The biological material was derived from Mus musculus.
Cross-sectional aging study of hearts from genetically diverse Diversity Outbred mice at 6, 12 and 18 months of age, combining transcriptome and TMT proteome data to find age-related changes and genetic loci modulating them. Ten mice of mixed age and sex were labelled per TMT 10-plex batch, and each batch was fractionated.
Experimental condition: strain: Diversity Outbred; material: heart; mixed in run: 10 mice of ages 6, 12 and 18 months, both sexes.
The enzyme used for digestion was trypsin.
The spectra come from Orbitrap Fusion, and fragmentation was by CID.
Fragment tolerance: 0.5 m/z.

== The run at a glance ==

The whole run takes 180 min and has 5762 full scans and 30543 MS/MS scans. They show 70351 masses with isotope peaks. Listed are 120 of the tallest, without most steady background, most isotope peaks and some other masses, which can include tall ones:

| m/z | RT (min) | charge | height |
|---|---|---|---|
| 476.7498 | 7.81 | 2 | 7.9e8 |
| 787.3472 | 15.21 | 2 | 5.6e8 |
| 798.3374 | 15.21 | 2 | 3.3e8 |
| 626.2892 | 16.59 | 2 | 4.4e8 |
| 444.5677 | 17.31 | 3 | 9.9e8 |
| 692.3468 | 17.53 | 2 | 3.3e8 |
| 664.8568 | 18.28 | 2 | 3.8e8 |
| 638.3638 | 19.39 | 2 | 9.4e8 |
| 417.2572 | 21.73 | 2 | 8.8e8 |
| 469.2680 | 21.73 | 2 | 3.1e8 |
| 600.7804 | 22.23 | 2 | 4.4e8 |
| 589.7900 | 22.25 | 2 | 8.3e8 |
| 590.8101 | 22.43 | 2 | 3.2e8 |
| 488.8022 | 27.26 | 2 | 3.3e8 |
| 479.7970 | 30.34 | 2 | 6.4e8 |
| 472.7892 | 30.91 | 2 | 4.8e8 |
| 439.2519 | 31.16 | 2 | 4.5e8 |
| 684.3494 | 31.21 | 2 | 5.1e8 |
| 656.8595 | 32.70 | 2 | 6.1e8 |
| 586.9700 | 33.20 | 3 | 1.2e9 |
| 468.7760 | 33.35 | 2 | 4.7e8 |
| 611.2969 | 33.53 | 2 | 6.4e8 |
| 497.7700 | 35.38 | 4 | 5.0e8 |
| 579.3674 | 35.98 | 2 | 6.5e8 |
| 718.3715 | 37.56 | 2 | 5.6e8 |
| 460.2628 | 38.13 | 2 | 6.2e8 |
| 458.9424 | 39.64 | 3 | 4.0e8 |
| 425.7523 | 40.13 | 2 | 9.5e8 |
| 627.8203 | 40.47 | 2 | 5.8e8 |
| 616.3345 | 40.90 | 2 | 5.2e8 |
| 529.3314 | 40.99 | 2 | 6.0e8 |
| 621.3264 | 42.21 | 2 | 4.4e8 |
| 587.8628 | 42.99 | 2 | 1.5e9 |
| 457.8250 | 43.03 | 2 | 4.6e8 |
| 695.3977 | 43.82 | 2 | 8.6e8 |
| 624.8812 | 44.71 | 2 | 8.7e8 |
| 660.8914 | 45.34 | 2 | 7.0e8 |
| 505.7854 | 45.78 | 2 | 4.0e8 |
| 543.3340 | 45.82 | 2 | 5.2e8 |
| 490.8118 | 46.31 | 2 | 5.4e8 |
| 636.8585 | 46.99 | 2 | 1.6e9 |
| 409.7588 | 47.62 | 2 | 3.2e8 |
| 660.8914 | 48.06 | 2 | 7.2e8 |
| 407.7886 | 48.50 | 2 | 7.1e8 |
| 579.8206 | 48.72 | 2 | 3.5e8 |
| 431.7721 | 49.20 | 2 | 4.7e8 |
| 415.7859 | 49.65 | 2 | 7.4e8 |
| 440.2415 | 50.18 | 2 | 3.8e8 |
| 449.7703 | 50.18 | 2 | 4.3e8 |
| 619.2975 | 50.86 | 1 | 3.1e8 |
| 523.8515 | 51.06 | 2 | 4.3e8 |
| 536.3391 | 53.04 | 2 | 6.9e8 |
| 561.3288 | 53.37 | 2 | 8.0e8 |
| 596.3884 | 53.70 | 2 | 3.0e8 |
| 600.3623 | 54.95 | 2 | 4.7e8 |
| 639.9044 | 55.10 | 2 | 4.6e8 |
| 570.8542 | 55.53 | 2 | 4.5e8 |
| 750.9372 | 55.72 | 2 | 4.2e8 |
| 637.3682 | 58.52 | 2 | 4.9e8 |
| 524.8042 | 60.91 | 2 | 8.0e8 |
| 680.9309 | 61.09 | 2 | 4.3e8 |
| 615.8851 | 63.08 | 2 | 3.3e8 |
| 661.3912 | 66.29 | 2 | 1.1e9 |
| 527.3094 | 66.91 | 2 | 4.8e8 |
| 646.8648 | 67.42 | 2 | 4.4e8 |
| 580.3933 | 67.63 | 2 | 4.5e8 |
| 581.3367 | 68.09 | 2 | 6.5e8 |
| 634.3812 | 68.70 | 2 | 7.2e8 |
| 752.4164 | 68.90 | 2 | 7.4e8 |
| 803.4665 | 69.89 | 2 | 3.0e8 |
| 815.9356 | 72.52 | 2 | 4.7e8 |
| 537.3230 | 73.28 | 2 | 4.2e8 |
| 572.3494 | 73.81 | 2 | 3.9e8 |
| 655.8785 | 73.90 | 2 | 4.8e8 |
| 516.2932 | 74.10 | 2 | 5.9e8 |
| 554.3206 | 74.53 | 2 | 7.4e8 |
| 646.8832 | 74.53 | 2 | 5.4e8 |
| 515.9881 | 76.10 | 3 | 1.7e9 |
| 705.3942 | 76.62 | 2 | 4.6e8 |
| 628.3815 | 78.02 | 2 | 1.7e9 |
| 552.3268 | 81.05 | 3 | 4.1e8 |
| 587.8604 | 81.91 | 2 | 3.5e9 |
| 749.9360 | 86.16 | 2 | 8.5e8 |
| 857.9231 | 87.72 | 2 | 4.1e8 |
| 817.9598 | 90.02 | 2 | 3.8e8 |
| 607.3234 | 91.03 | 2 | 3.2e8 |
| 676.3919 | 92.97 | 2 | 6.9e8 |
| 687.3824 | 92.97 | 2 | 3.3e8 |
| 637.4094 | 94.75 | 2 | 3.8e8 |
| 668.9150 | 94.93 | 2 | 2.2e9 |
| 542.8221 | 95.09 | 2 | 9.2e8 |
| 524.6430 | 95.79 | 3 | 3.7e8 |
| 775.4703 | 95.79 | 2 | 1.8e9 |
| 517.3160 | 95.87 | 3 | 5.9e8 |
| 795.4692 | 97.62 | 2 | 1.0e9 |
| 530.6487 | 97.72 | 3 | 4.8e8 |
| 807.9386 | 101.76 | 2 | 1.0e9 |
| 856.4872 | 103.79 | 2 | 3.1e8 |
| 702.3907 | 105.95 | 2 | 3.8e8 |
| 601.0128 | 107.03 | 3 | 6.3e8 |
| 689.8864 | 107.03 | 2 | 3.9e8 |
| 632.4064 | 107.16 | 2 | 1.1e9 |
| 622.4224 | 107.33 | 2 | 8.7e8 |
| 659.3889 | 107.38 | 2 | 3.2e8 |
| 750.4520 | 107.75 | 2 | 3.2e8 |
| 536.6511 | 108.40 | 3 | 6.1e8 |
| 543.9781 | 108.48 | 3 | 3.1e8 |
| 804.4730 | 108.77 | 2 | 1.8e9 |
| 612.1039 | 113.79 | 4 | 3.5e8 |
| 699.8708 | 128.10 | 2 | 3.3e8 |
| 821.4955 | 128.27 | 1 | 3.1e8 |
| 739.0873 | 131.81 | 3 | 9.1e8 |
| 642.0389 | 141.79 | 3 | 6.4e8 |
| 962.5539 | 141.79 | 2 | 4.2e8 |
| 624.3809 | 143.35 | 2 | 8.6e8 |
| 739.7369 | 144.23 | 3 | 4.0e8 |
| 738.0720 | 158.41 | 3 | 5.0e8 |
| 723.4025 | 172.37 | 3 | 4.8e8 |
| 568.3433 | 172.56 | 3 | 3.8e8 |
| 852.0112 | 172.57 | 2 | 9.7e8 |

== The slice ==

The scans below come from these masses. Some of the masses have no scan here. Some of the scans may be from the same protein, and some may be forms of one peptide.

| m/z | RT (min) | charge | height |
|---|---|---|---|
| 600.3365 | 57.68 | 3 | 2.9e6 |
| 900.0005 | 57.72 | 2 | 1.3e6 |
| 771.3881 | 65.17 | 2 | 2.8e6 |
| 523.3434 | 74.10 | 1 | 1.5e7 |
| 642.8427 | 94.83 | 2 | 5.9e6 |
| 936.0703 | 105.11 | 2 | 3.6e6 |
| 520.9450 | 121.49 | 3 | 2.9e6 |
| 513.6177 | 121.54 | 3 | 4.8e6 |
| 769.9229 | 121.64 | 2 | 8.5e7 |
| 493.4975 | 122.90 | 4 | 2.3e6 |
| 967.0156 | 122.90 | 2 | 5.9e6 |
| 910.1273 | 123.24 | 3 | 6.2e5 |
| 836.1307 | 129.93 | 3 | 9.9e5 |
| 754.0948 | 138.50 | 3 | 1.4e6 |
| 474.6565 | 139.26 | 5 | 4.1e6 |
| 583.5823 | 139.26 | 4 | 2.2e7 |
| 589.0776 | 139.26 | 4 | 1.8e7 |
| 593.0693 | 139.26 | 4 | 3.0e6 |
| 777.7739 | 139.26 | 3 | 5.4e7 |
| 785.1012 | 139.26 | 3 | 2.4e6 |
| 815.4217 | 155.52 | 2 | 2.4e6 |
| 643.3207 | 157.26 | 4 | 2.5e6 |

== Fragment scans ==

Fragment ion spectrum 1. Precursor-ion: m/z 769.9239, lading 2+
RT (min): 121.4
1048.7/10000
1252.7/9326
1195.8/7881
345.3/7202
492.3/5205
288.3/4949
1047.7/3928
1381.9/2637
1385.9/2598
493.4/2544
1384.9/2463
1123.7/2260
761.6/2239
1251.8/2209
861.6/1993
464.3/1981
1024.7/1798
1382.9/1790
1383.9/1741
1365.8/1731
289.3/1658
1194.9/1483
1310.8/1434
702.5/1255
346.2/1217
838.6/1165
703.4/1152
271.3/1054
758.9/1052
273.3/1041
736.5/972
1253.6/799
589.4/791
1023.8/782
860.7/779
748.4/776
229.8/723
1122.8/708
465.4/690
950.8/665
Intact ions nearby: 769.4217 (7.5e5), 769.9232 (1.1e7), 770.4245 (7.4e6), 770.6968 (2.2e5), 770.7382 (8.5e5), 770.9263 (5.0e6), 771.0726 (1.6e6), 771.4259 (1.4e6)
Putative peptide: (+229.16)-DFPLTGYVELR
Confidence in the match: very high
From: NADH dehydrogenase [ubiquinone] iron-sulfur protein 3, mitochondrial (Ndufs3, Q9DCT2)
Fragment ions:
* 271.3 = y2-NH3
* 288.3 = y2
* 345.3 = b1
* 464.3 = a2
* 492.3 = b2
* 589.4 = b3
* 702.5 = b4
* 736.5 = y6
* 860.7 = b6
* 950.8 = y8
* 1023.8 = b7
* 1047.7 = y9
* 1122.8 = b8
* 1194.9 = y10
* 1251.8 = b9

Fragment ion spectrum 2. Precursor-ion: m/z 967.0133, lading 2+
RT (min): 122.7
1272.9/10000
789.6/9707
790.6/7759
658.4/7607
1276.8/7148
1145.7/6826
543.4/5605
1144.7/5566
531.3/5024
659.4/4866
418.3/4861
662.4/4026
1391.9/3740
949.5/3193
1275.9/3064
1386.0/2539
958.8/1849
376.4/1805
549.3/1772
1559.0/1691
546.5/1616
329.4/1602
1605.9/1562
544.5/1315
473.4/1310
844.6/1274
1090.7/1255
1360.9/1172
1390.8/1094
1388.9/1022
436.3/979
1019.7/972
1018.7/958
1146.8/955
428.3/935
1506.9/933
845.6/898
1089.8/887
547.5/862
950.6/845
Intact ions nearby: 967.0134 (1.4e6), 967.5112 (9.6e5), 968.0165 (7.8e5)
Putative peptide: (+229.16)-VVDDWANDGWGLK(+229.16)
Confidence in the match: very high
From: Calnexin (Canx, P35564)
Fragment ions:
* 329.4 = b1
* 376.4 = y1
* 428.3 = b2
* 543.4 = b3
* 544.5 = b3+i
* 546.5 = y3
* 658.4 = b4
* 789.6 = y5
* 844.6 = b5
* 1018.7 = y7
* 1089.8 = y8
* 1144.7 = b8
* 1275.9 = y9
* 1390.8 = y10

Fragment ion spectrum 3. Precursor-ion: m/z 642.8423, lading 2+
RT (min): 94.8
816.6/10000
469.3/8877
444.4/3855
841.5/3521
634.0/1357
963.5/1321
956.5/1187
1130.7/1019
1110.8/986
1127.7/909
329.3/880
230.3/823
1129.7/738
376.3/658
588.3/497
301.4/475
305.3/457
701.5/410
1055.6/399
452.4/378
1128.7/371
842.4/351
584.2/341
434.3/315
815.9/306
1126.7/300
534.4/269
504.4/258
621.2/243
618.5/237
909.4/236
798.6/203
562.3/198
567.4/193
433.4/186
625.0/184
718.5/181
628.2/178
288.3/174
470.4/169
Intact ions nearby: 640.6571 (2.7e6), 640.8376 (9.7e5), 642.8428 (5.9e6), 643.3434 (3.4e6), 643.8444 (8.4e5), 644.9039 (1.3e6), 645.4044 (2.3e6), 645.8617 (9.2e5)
Putative peptide: (+229.16)-VDGSIDFFR
Confidence in the match: very high
From: Ficolin-1 (Fcn1, O70165)
Fragment ions:
* 301.4 = a1
* 305.3 = y2-NH3
* 329.3 = b1
* 444.4 = b2
* 452.4 = y3-NH3
* 469.3 = y3
* 470.4 = y3+i
* 588.3 = b4
* 634.0 = p-H2O²⁺
* 701.5 = b5
* 798.6 = b6-H2O
* 816.6 = b6
* 841.5 = y7
* 842.4 = y7+i
* 956.5 = y8
* 963.5 = b7
* 1110.8 = b8

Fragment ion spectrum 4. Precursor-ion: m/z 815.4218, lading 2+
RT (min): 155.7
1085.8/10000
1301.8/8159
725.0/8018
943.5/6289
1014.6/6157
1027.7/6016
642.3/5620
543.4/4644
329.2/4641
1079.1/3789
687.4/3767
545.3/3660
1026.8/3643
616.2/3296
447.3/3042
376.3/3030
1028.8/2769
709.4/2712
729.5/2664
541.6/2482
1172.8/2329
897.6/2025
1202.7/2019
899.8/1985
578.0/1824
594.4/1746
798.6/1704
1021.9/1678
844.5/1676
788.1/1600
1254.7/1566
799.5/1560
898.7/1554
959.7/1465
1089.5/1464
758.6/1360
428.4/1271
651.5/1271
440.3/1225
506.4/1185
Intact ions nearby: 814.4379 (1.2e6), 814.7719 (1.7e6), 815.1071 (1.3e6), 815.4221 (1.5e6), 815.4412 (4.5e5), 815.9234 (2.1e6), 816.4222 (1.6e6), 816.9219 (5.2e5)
Putative peptide: (+229.16)-VVIGMDVAASEFY
Confidence in the match: very high
From: Beta-enolase (Eno3, P21550) (or a close relative)
Fragment ions:
* 329.2 = y2 or b1
* 428.4 = b2
* 440.3 = y3-H2O
* 541.6 = b3
* 545.3 = y4
* 616.2 = y5
* 687.4 = y6
* 729.5 = b5
* 844.5 = b6
* 943.5 = b7
* 1014.6 = b8
* 1085.8 = b9
* 1089.5 = y10
* 1172.8 = b10
* 1202.7 = y11
* 1301.8 = y12 or b11

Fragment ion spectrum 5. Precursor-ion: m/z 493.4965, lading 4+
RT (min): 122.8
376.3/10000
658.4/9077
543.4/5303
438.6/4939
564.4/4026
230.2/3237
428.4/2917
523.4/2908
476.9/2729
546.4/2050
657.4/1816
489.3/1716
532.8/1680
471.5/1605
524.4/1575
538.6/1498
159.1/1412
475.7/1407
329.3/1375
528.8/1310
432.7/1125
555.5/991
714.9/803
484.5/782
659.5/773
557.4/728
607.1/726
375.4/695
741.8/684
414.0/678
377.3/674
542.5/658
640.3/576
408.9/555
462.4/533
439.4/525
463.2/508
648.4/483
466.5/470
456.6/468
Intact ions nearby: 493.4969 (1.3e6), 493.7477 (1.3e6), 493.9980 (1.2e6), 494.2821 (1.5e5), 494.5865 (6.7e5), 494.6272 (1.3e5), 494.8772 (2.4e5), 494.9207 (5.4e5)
Relative to scan 2, the neutral mass is about 37.94 Da heavier. The peaks in common include that scan's b1, b2, b3, b4, y1 and y3.
Putative peptide: (+229.16)-VVDDWANDGWGLK(+229.16) plus a calcium ion in place of two protons (+37.947 Da), site not determined
Confidence in the match: high
From: Calnexin (Canx, P35564)
Fragment ions:
* 159.1 = imm. W
* 329.3 = b1
* 376.3 = y1
* 377.3 = y1+i
* 428.4 = b2
* 471.5 = y2-H2O or y6²⁺
* 528.8 = y7²⁺
* 543.4 = b3
* 546.4 = y3
* 555.5 = y8-H2O²⁺
* 564.4 = y8²⁺
* 640.3 = b4-H2O
* 648.4 = y9-H2O²⁺
* 657.4 = y9²⁺
* 658.4 = b4
* 659.5 = b4+i
* 714.9 = y10²⁺
* 741.8 = b11²⁺

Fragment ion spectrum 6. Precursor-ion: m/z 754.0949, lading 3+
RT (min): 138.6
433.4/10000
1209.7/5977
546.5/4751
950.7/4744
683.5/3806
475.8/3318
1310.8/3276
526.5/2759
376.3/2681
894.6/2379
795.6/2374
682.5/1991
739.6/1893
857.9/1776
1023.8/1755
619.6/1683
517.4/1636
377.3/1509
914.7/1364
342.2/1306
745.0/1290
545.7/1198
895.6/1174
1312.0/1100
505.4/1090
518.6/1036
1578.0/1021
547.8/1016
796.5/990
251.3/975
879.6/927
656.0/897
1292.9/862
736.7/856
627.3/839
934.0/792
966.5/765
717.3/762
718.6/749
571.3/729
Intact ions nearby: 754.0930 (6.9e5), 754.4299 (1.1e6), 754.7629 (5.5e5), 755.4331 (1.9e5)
Putative peptide: (+229.16)-FTGFIVEADTPGIHIGK(+229.16)
Confidence in the match: very high
From: Medium-chain specific acyl-CoA dehydrogenase, mitochondrial (Acadm, P45952)
Fragment ions:
* 376.3 = y1
* 433.4 = y2
* 475.8 = y7²⁺
* 517.4 = b3-H2O or y8-H2O²⁺
* 526.5 = y8²⁺
* 546.5 = y3
* 547.8 = b8²⁺
* 619.6 = y10²⁺
* 656.0 = b10²⁺
* 682.5 = b4
* 683.5 = y4
* 795.6 = b5
* 857.9 = b14²⁺
* 894.6 = b6
* 895.6 = b6+i
* 914.7 = b15²⁺
* 950.7 = y7
* 1023.8 = b7
* 1209.7 = b9
* 1310.8 = b10
* 1312.0 = b10+i
* 1578.0 = b13

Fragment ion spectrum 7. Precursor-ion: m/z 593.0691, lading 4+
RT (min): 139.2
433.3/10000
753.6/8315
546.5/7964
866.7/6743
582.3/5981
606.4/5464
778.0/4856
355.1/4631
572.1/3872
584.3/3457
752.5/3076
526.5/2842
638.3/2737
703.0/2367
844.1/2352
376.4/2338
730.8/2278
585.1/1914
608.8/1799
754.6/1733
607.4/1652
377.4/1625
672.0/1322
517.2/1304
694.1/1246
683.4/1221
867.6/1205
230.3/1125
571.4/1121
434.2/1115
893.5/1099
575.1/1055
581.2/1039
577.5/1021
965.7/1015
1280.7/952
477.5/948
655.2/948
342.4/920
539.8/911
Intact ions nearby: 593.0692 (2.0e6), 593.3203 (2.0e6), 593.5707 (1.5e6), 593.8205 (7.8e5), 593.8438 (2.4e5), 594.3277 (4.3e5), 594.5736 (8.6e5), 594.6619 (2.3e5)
Relative to scan 6, this peptide measures about 108.98 Da heavier. The peaks in common include scan 6's y1, y2, y3, y4 and y8²⁺.
Putative peptide: (+229.16)-AFTGFIVEADTPGIHIGK(+229.16) with a calcium ion in place of two protons (+37.947 Da); the site is not settled
Confidence in the match: high
From: Medium-chain specific acyl-CoA dehydrogenase, mitochondrial (Acadm, P45952)
Fragment ions:
* 342.4 = y4²⁺
* 376.4 = y1
* 433.3 = y2
* 434.2 = y2+i
* 526.5 = y8²⁺
* 539.8 = y13³⁺
* 546.5 = y3
* 575.1 = y9-H2O²⁺
* 584.3 = y9²⁺
* 606.4 = b4
* 607.4 = b4+i
* 683.4 = y4
* 694.1 = y11-H2O²⁺
* 703.0 = y11²⁺
* 752.5 = y12²⁺
* 753.6 = b5
* 754.6 = b5+i
* 844.1 = b14²⁺
* 866.7 = b6
* 867.6 = b6+i
* 965.7 = b7

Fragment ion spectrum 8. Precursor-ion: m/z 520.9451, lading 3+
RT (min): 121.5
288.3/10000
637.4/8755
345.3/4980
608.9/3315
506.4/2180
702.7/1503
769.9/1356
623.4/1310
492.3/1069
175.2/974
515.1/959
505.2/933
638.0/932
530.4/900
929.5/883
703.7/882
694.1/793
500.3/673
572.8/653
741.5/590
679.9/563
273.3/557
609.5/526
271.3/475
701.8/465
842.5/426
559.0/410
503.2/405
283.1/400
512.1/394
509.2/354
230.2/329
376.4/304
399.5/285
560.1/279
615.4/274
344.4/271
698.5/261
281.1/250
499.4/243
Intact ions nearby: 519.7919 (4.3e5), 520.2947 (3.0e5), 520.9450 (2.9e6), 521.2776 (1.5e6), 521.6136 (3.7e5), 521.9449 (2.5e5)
Compared with scan 1, the neutral mass is about 21.98 Da heavier. The peaks in common include scan 1's b1, b2 and y2.
Putative peptide: (+229.16)-DFPLTGYVELR, carrying a sodium ion in place of a proton (+21.982 Da) at an undetermined site
Confidence in the match: high
From: NADH dehydrogenase [ubiquinone] iron-sulfur protein 3, mitochondrial (Ndufs3, Q9DCT2)
Fragment ions:
* 175.2 = y1
* 271.3 = y2-NH3
* 288.3 = y2
* 345.3 = b1
* 492.3 = b2
* 515.1 = p-H2O³⁺
* 608.9 = y10²⁺
* 637.4 = b9²⁺
* 694.1 = b10²⁺

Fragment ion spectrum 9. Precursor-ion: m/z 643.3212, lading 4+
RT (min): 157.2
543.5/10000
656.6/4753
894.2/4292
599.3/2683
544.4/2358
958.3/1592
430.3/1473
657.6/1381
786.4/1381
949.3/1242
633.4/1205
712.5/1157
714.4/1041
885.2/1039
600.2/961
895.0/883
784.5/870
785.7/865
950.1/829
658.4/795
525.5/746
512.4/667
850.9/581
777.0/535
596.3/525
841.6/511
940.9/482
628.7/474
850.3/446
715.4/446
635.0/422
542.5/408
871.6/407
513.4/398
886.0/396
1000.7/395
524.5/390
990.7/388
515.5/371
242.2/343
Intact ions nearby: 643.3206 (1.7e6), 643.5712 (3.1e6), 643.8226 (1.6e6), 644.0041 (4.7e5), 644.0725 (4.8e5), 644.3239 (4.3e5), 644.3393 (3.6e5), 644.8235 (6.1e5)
Putative peptide: none found

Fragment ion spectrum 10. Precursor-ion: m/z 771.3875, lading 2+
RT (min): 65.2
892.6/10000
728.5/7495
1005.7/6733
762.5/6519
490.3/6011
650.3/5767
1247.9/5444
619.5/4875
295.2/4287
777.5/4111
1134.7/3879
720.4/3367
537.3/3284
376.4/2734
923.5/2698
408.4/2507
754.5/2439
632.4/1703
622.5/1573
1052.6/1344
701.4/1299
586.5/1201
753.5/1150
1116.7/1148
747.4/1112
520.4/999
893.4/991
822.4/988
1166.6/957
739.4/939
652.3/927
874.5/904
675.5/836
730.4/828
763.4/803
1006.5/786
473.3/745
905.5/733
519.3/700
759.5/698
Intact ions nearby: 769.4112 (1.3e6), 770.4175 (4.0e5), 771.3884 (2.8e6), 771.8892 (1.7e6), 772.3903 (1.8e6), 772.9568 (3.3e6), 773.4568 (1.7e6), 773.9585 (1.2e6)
Putative peptide: FM(+15.99)IELDGTENK(+229.16)
Confidence in the match: very high
From: Beta-enolase (Eno3, P21550)
Fragment ions:
* 295.2 = b2
* 376.4 = y1
* 408.4 = b3
* 473.3 = y2-NH3
* 490.3 = y2
* 519.3 = b4-H2O
* 537.3 = b4
* 619.5 = y3
* 632.4 = b5-H2O
* 650.3 = b5
* 720.4 = y4
* 747.4 = b6-H2O
* 759.5 = y5-H2O
* 762.5 = p-H2O²⁺
* 777.5 = y5
* 822.4 = b7
* 874.5 = y6-H2O
* 892.6 = y6
* 893.4 = y6+i
* 905.5 = b8-H2O
* 923.5 = b8
* 1005.7 = y7
* 1006.5 = y7+i
* 1052.6 = b9
* 1116.7 = y8-H2O
* 1134.7 = y8
* 1166.6 = b10
* 1247.9 = y9

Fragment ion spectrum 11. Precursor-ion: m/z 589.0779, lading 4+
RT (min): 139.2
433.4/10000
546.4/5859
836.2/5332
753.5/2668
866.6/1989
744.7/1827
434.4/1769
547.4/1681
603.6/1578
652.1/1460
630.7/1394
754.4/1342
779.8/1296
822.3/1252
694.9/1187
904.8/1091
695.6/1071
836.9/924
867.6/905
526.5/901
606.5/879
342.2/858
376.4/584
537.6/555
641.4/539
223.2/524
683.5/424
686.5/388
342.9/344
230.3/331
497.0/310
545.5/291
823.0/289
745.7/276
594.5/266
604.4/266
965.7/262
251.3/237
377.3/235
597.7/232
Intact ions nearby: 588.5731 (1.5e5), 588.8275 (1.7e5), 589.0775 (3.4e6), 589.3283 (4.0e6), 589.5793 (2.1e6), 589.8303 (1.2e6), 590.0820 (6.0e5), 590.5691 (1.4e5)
Against scan 7, the neutral mass is about 15.96 Da lighter. Shared peaks include that scan's b6, b7, y1, y2, y3, y4, y4²⁺ and y8²⁺. Moved by the same mass, divided by the ion's charge: scan 7's b14²⁺ to 836.2, y11²⁺ to 694.9, y12²⁺ to 744.7.
Putative peptide: (+229.16)-AFTGFIVEADTPGIHIGK(+229.16) + a sodium ion in place of a proton (+21.982 Da) (site open)
Confidence in the match: high
From: Medium-chain specific acyl-CoA dehydrogenase, mitochondrial (Acadm, P45952)
Fragment ions:
* 342.2 = y4²⁺
* 376.4 = y1
* 433.4 = y2
* 434.4 = y2+i
* 526.5 = y8²⁺
* 546.4 = y3
* 547.4 = y3+i
* 606.5 = b4
* 630.7 = y10²⁺
* 652.1 = b10²⁺
* 683.5 = y4
* 694.9 = y11²⁺
* 744.7 = y12²⁺
* 753.5 = b5
* 754.4 = b5+i
* 779.8 = b13²⁺
* 836.2 = b14²⁺
* 866.6 = b6
* 867.6 = b6+i
* 904.8 = b15²⁺
* 965.7 = b7

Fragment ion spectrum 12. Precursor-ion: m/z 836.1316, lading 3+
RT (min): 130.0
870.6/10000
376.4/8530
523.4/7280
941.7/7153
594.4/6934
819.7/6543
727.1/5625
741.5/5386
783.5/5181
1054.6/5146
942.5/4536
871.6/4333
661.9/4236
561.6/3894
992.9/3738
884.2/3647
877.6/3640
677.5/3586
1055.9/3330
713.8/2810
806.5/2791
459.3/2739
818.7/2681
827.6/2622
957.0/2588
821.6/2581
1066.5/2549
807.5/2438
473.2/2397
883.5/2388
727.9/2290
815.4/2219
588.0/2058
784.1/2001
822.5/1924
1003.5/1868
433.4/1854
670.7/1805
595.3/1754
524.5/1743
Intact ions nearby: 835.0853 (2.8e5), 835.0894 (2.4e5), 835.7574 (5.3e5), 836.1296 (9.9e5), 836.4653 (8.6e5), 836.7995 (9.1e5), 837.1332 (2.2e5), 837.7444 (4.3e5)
Putative peptide: (+229.16)-LLVEHQGVSFLLAEM(+15.99)AM(+15.99)K(+229.16)
Confidence in the match: very high
From: Medium-chain specific acyl-CoA dehydrogenase, mitochondrial (Acadm, P45952)
Fragment ions:
* 376.4 = y1
* 523.4 = y2
* 524.5 = y2+i
* 588.0 = b9-H2O²⁺
* 594.4 = y3
* 595.3 = y3+i
* 670.7 = b10²⁺
* 727.1 = b11²⁺
* 741.5 = y4
* 783.5 = b12²⁺
* 821.6 = b5
* 870.6 = y5
* 871.6 = y5+i
* 883.5 = b14²⁺
* 941.7 = y6
* 942.5 = y6+i
* 957.0 = b15²⁺
* 992.9 = b16²⁺
* 1054.6 = y7
* 1066.5 = b17²⁺

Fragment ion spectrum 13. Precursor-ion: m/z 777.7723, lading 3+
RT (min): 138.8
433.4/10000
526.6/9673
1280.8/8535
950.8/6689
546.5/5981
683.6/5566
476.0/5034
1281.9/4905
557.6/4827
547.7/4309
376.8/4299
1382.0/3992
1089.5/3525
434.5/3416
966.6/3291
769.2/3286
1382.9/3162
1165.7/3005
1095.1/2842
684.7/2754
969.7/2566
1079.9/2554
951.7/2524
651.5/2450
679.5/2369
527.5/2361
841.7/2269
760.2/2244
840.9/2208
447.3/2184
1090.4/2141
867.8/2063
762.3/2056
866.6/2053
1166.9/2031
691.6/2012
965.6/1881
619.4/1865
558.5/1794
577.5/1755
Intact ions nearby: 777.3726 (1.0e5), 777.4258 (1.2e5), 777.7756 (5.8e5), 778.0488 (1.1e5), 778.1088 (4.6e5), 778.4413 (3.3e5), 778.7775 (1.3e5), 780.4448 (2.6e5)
Against scan 11, the neutral mass is about 21.99 Da lighter. Recurring here: that scan's b6, b7, y2, y3, y4 and y8²⁺. Moved by the same mass, divided by the ion's charge: that scan's y10²⁺ to 619.4.
Putative peptide: (+229.16)-AFTGFIVEADTPGIHIGK(+229.16)
Confidence in the match: very high
From: Medium-chain specific acyl-CoA dehydrogenase, mitochondrial (Acadm, P45952)
Fragment ions:
* 433.4 = y2
* 434.5 = y2+i
* 476.0 = y7²⁺
* 526.6 = y8²⁺
* 546.5 = y3
* 619.4 = y10²⁺
* 683.6 = y4
* 684.7 = y4+i
* 691.6 = b11²⁺
* 866.6 = b6
* 950.8 = y7
* 951.7 = y7+i
* 965.6 = b7
* 969.7 = b17-H2O²⁺
* 1165.7 = b9
* 1280.8 = b10
* 1281.9 = b10+i
* 1382.0 = b11
* 1382.9 = b11+i

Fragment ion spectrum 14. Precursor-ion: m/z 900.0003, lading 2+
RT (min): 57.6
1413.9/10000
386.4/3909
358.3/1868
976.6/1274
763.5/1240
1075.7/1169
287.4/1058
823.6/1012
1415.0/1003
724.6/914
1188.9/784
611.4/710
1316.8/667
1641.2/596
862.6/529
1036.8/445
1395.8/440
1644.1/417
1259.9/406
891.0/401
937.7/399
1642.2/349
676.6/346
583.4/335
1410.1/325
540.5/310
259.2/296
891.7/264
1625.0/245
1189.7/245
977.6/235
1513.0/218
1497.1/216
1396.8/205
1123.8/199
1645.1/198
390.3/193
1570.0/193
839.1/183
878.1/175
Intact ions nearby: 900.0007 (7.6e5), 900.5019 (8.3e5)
Putative peptide: (+229.16)-GVPGAIVNVSSQASQR
Confidence in the match: very high
From: L-xylulose reductase (Dcxr, Q91X52)
Fragment ions:
* 259.2 = a1
* 287.4 = b1
* 358.3 = a2
* 386.4 = b2
* 390.3 = y3
* 540.5 = b4
* 583.4 = a5
* 611.4 = b5
* 676.6 = y6
* 724.6 = b6
* 763.5 = y7
* 823.6 = b7
* 862.6 = y8
* 891.0 = p-H2O²⁺
* 937.7 = b8
* 976.6 = y9
* 977.6 = y9+i
* 1036.8 = b9
* 1075.7 = y10
* 1123.8 = b10
* 1188.9 = y11
* 1189.7 = y11+i
* 1259.9 = y12
* 1316.8 = y13
* 1395.8 = y14-H2O
* 1410.1 = b13
* 1413.9 = y14
* 1415.0 = y14+i
* 1497.1 = b14
* 1513.0 = y15
* 1625.0 = b15

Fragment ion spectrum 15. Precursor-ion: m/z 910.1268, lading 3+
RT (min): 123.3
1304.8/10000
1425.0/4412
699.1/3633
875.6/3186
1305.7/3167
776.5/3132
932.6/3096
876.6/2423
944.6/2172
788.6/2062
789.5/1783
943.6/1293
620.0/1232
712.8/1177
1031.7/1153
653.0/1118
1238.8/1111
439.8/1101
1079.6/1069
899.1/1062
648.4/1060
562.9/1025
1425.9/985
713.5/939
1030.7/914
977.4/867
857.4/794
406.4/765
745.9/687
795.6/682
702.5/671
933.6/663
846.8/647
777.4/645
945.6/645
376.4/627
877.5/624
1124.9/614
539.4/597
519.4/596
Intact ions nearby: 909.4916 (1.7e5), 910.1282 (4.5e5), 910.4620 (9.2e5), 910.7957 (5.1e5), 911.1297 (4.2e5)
Putative peptide: (+229.16)-TN(+0.98)HLVTVEGGWPQFGVGAEIC(+57.02)AR
Confidence in the match: high
From: Pyruvate dehydrogenase E1 component subunit beta, mitochondrial (Pdhb, Q9D051)
Fragment ions:
* 406.4 = y3
* 439.8 = b6-H2O²⁺
* 519.4 = y4
* 562.9 = b8²⁺
* 620.0 = b10²⁺
* 648.4 = y5
* 653.0 = y12²⁺
* 702.5 = y6-NH3
* 712.8 = b11²⁺
* 745.9 = y13²⁺
* 776.5 = y7
* 777.4 = y7+i
* 795.6 = b5
* 857.4 = y8-H2O
* 875.6 = y8
* 899.1 = b14²⁺
* 932.6 = y9
* 933.6 = y9+i
* 977.4 = b16²⁺
* 1079.6 = y10
* 1124.9 = b8
* 1238.8 = b10
* 1304.8 = y12
* 1305.7 = y12+i
* 1425.0 = b11
* 1425.9 = b11+i

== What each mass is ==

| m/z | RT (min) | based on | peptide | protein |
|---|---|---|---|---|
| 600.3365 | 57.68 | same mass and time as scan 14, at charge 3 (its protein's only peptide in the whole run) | (+229.16)-GVPGAIVNVSSQASQR | Dcxr (rests on one peptide) |
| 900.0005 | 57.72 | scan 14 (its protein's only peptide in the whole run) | (+229.16)-GVPGAIVNVSSQASQR | Dcxr (rests on one peptide) |
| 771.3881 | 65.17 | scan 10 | FM(+15.99)IELDGTENK(+229.16) | Eno3 |
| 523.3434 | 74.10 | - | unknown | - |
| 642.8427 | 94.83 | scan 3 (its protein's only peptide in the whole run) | (+229.16)-VDGSIDFFR | Fcn1 (rests on one peptide) |
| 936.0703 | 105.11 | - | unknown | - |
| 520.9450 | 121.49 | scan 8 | (+229.16)-DFPLTGYVELR with a sodium ion in place of a proton (+21.982 Da); the site is not settled | Ndufs3 |
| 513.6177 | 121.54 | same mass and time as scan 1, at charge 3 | (+229.16)-DFPLTGYVELR | Ndufs3 |
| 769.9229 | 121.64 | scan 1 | (+229.16)-DFPLTGYVELR | Ndufs3 |
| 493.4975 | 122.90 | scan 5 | (+229.16)-VVDDWANDGWGLK(+229.16) with a calcium ion in place of two protons (+37.947 Da); the site is not settled | Canx |
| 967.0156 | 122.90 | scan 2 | (+229.16)-VVDDWANDGWGLK(+229.16) | Canx |
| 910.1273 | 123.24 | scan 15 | (+229.16)-TN(+0.98)HLVTVEGGWPQFGVGAEIC(+57.02)AR | Pdhb |
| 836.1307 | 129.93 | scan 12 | (+229.16)-LLVEHQGVSFLLAEM(+15.99)AM(+15.99)K(+229.16) | Acadm |
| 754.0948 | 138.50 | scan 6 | (+229.16)-FTGFIVEADTPGIHIGK(+229.16) | Acadm |
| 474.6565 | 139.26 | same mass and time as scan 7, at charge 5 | (+229.16)-AFTGFIVEADTPGIHIGK(+229.16), carrying a calcium ion in place of two protons (+37.947 Da) at an undetermined site | Acadm |
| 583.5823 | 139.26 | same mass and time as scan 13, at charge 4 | (+229.16)-AFTGFIVEADTPGIHIGK(+229.16) | Acadm |
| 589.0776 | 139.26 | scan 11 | (+229.16)-AFTGFIVEADTPGIHIGK(+229.16) plus a sodium ion in place of a proton (+21.982 Da), site not determined | Acadm |
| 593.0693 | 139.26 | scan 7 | (+229.16)-AFTGFIVEADTPGIHIGK(+229.16) plus a calcium ion in place of two protons (+37.947 Da), site not determined | Acadm |
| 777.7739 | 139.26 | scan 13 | (+229.16)-AFTGFIVEADTPGIHIGK(+229.16) | Acadm |
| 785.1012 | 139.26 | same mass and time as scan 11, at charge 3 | (+229.16)-AFTGFIVEADTPGIHIGK(+229.16), carrying a sodium ion in place of a proton (+21.982 Da) at an undetermined site | Acadm |
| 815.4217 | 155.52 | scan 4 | (+229.16)-VVIGMDVAASEFY | Eno3 (or a close relative) |
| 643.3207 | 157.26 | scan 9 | unknown | - |

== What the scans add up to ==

- Scans 4 and 10: 2 peptides of Beta-enolase (Eno3, P21550). These scans cover residues 93-103 and 240-252 of its 434 residues. 1 of the peptides could also come from a close relative.
- Scans 6, 7, 11, 12 and 13: 3 peptides of Medium-chain specific acyl-CoA dehydrogenase, mitochondrial (Acadm, P45952). These scans cover residues 218-235 and 312-329 of its 421 residues.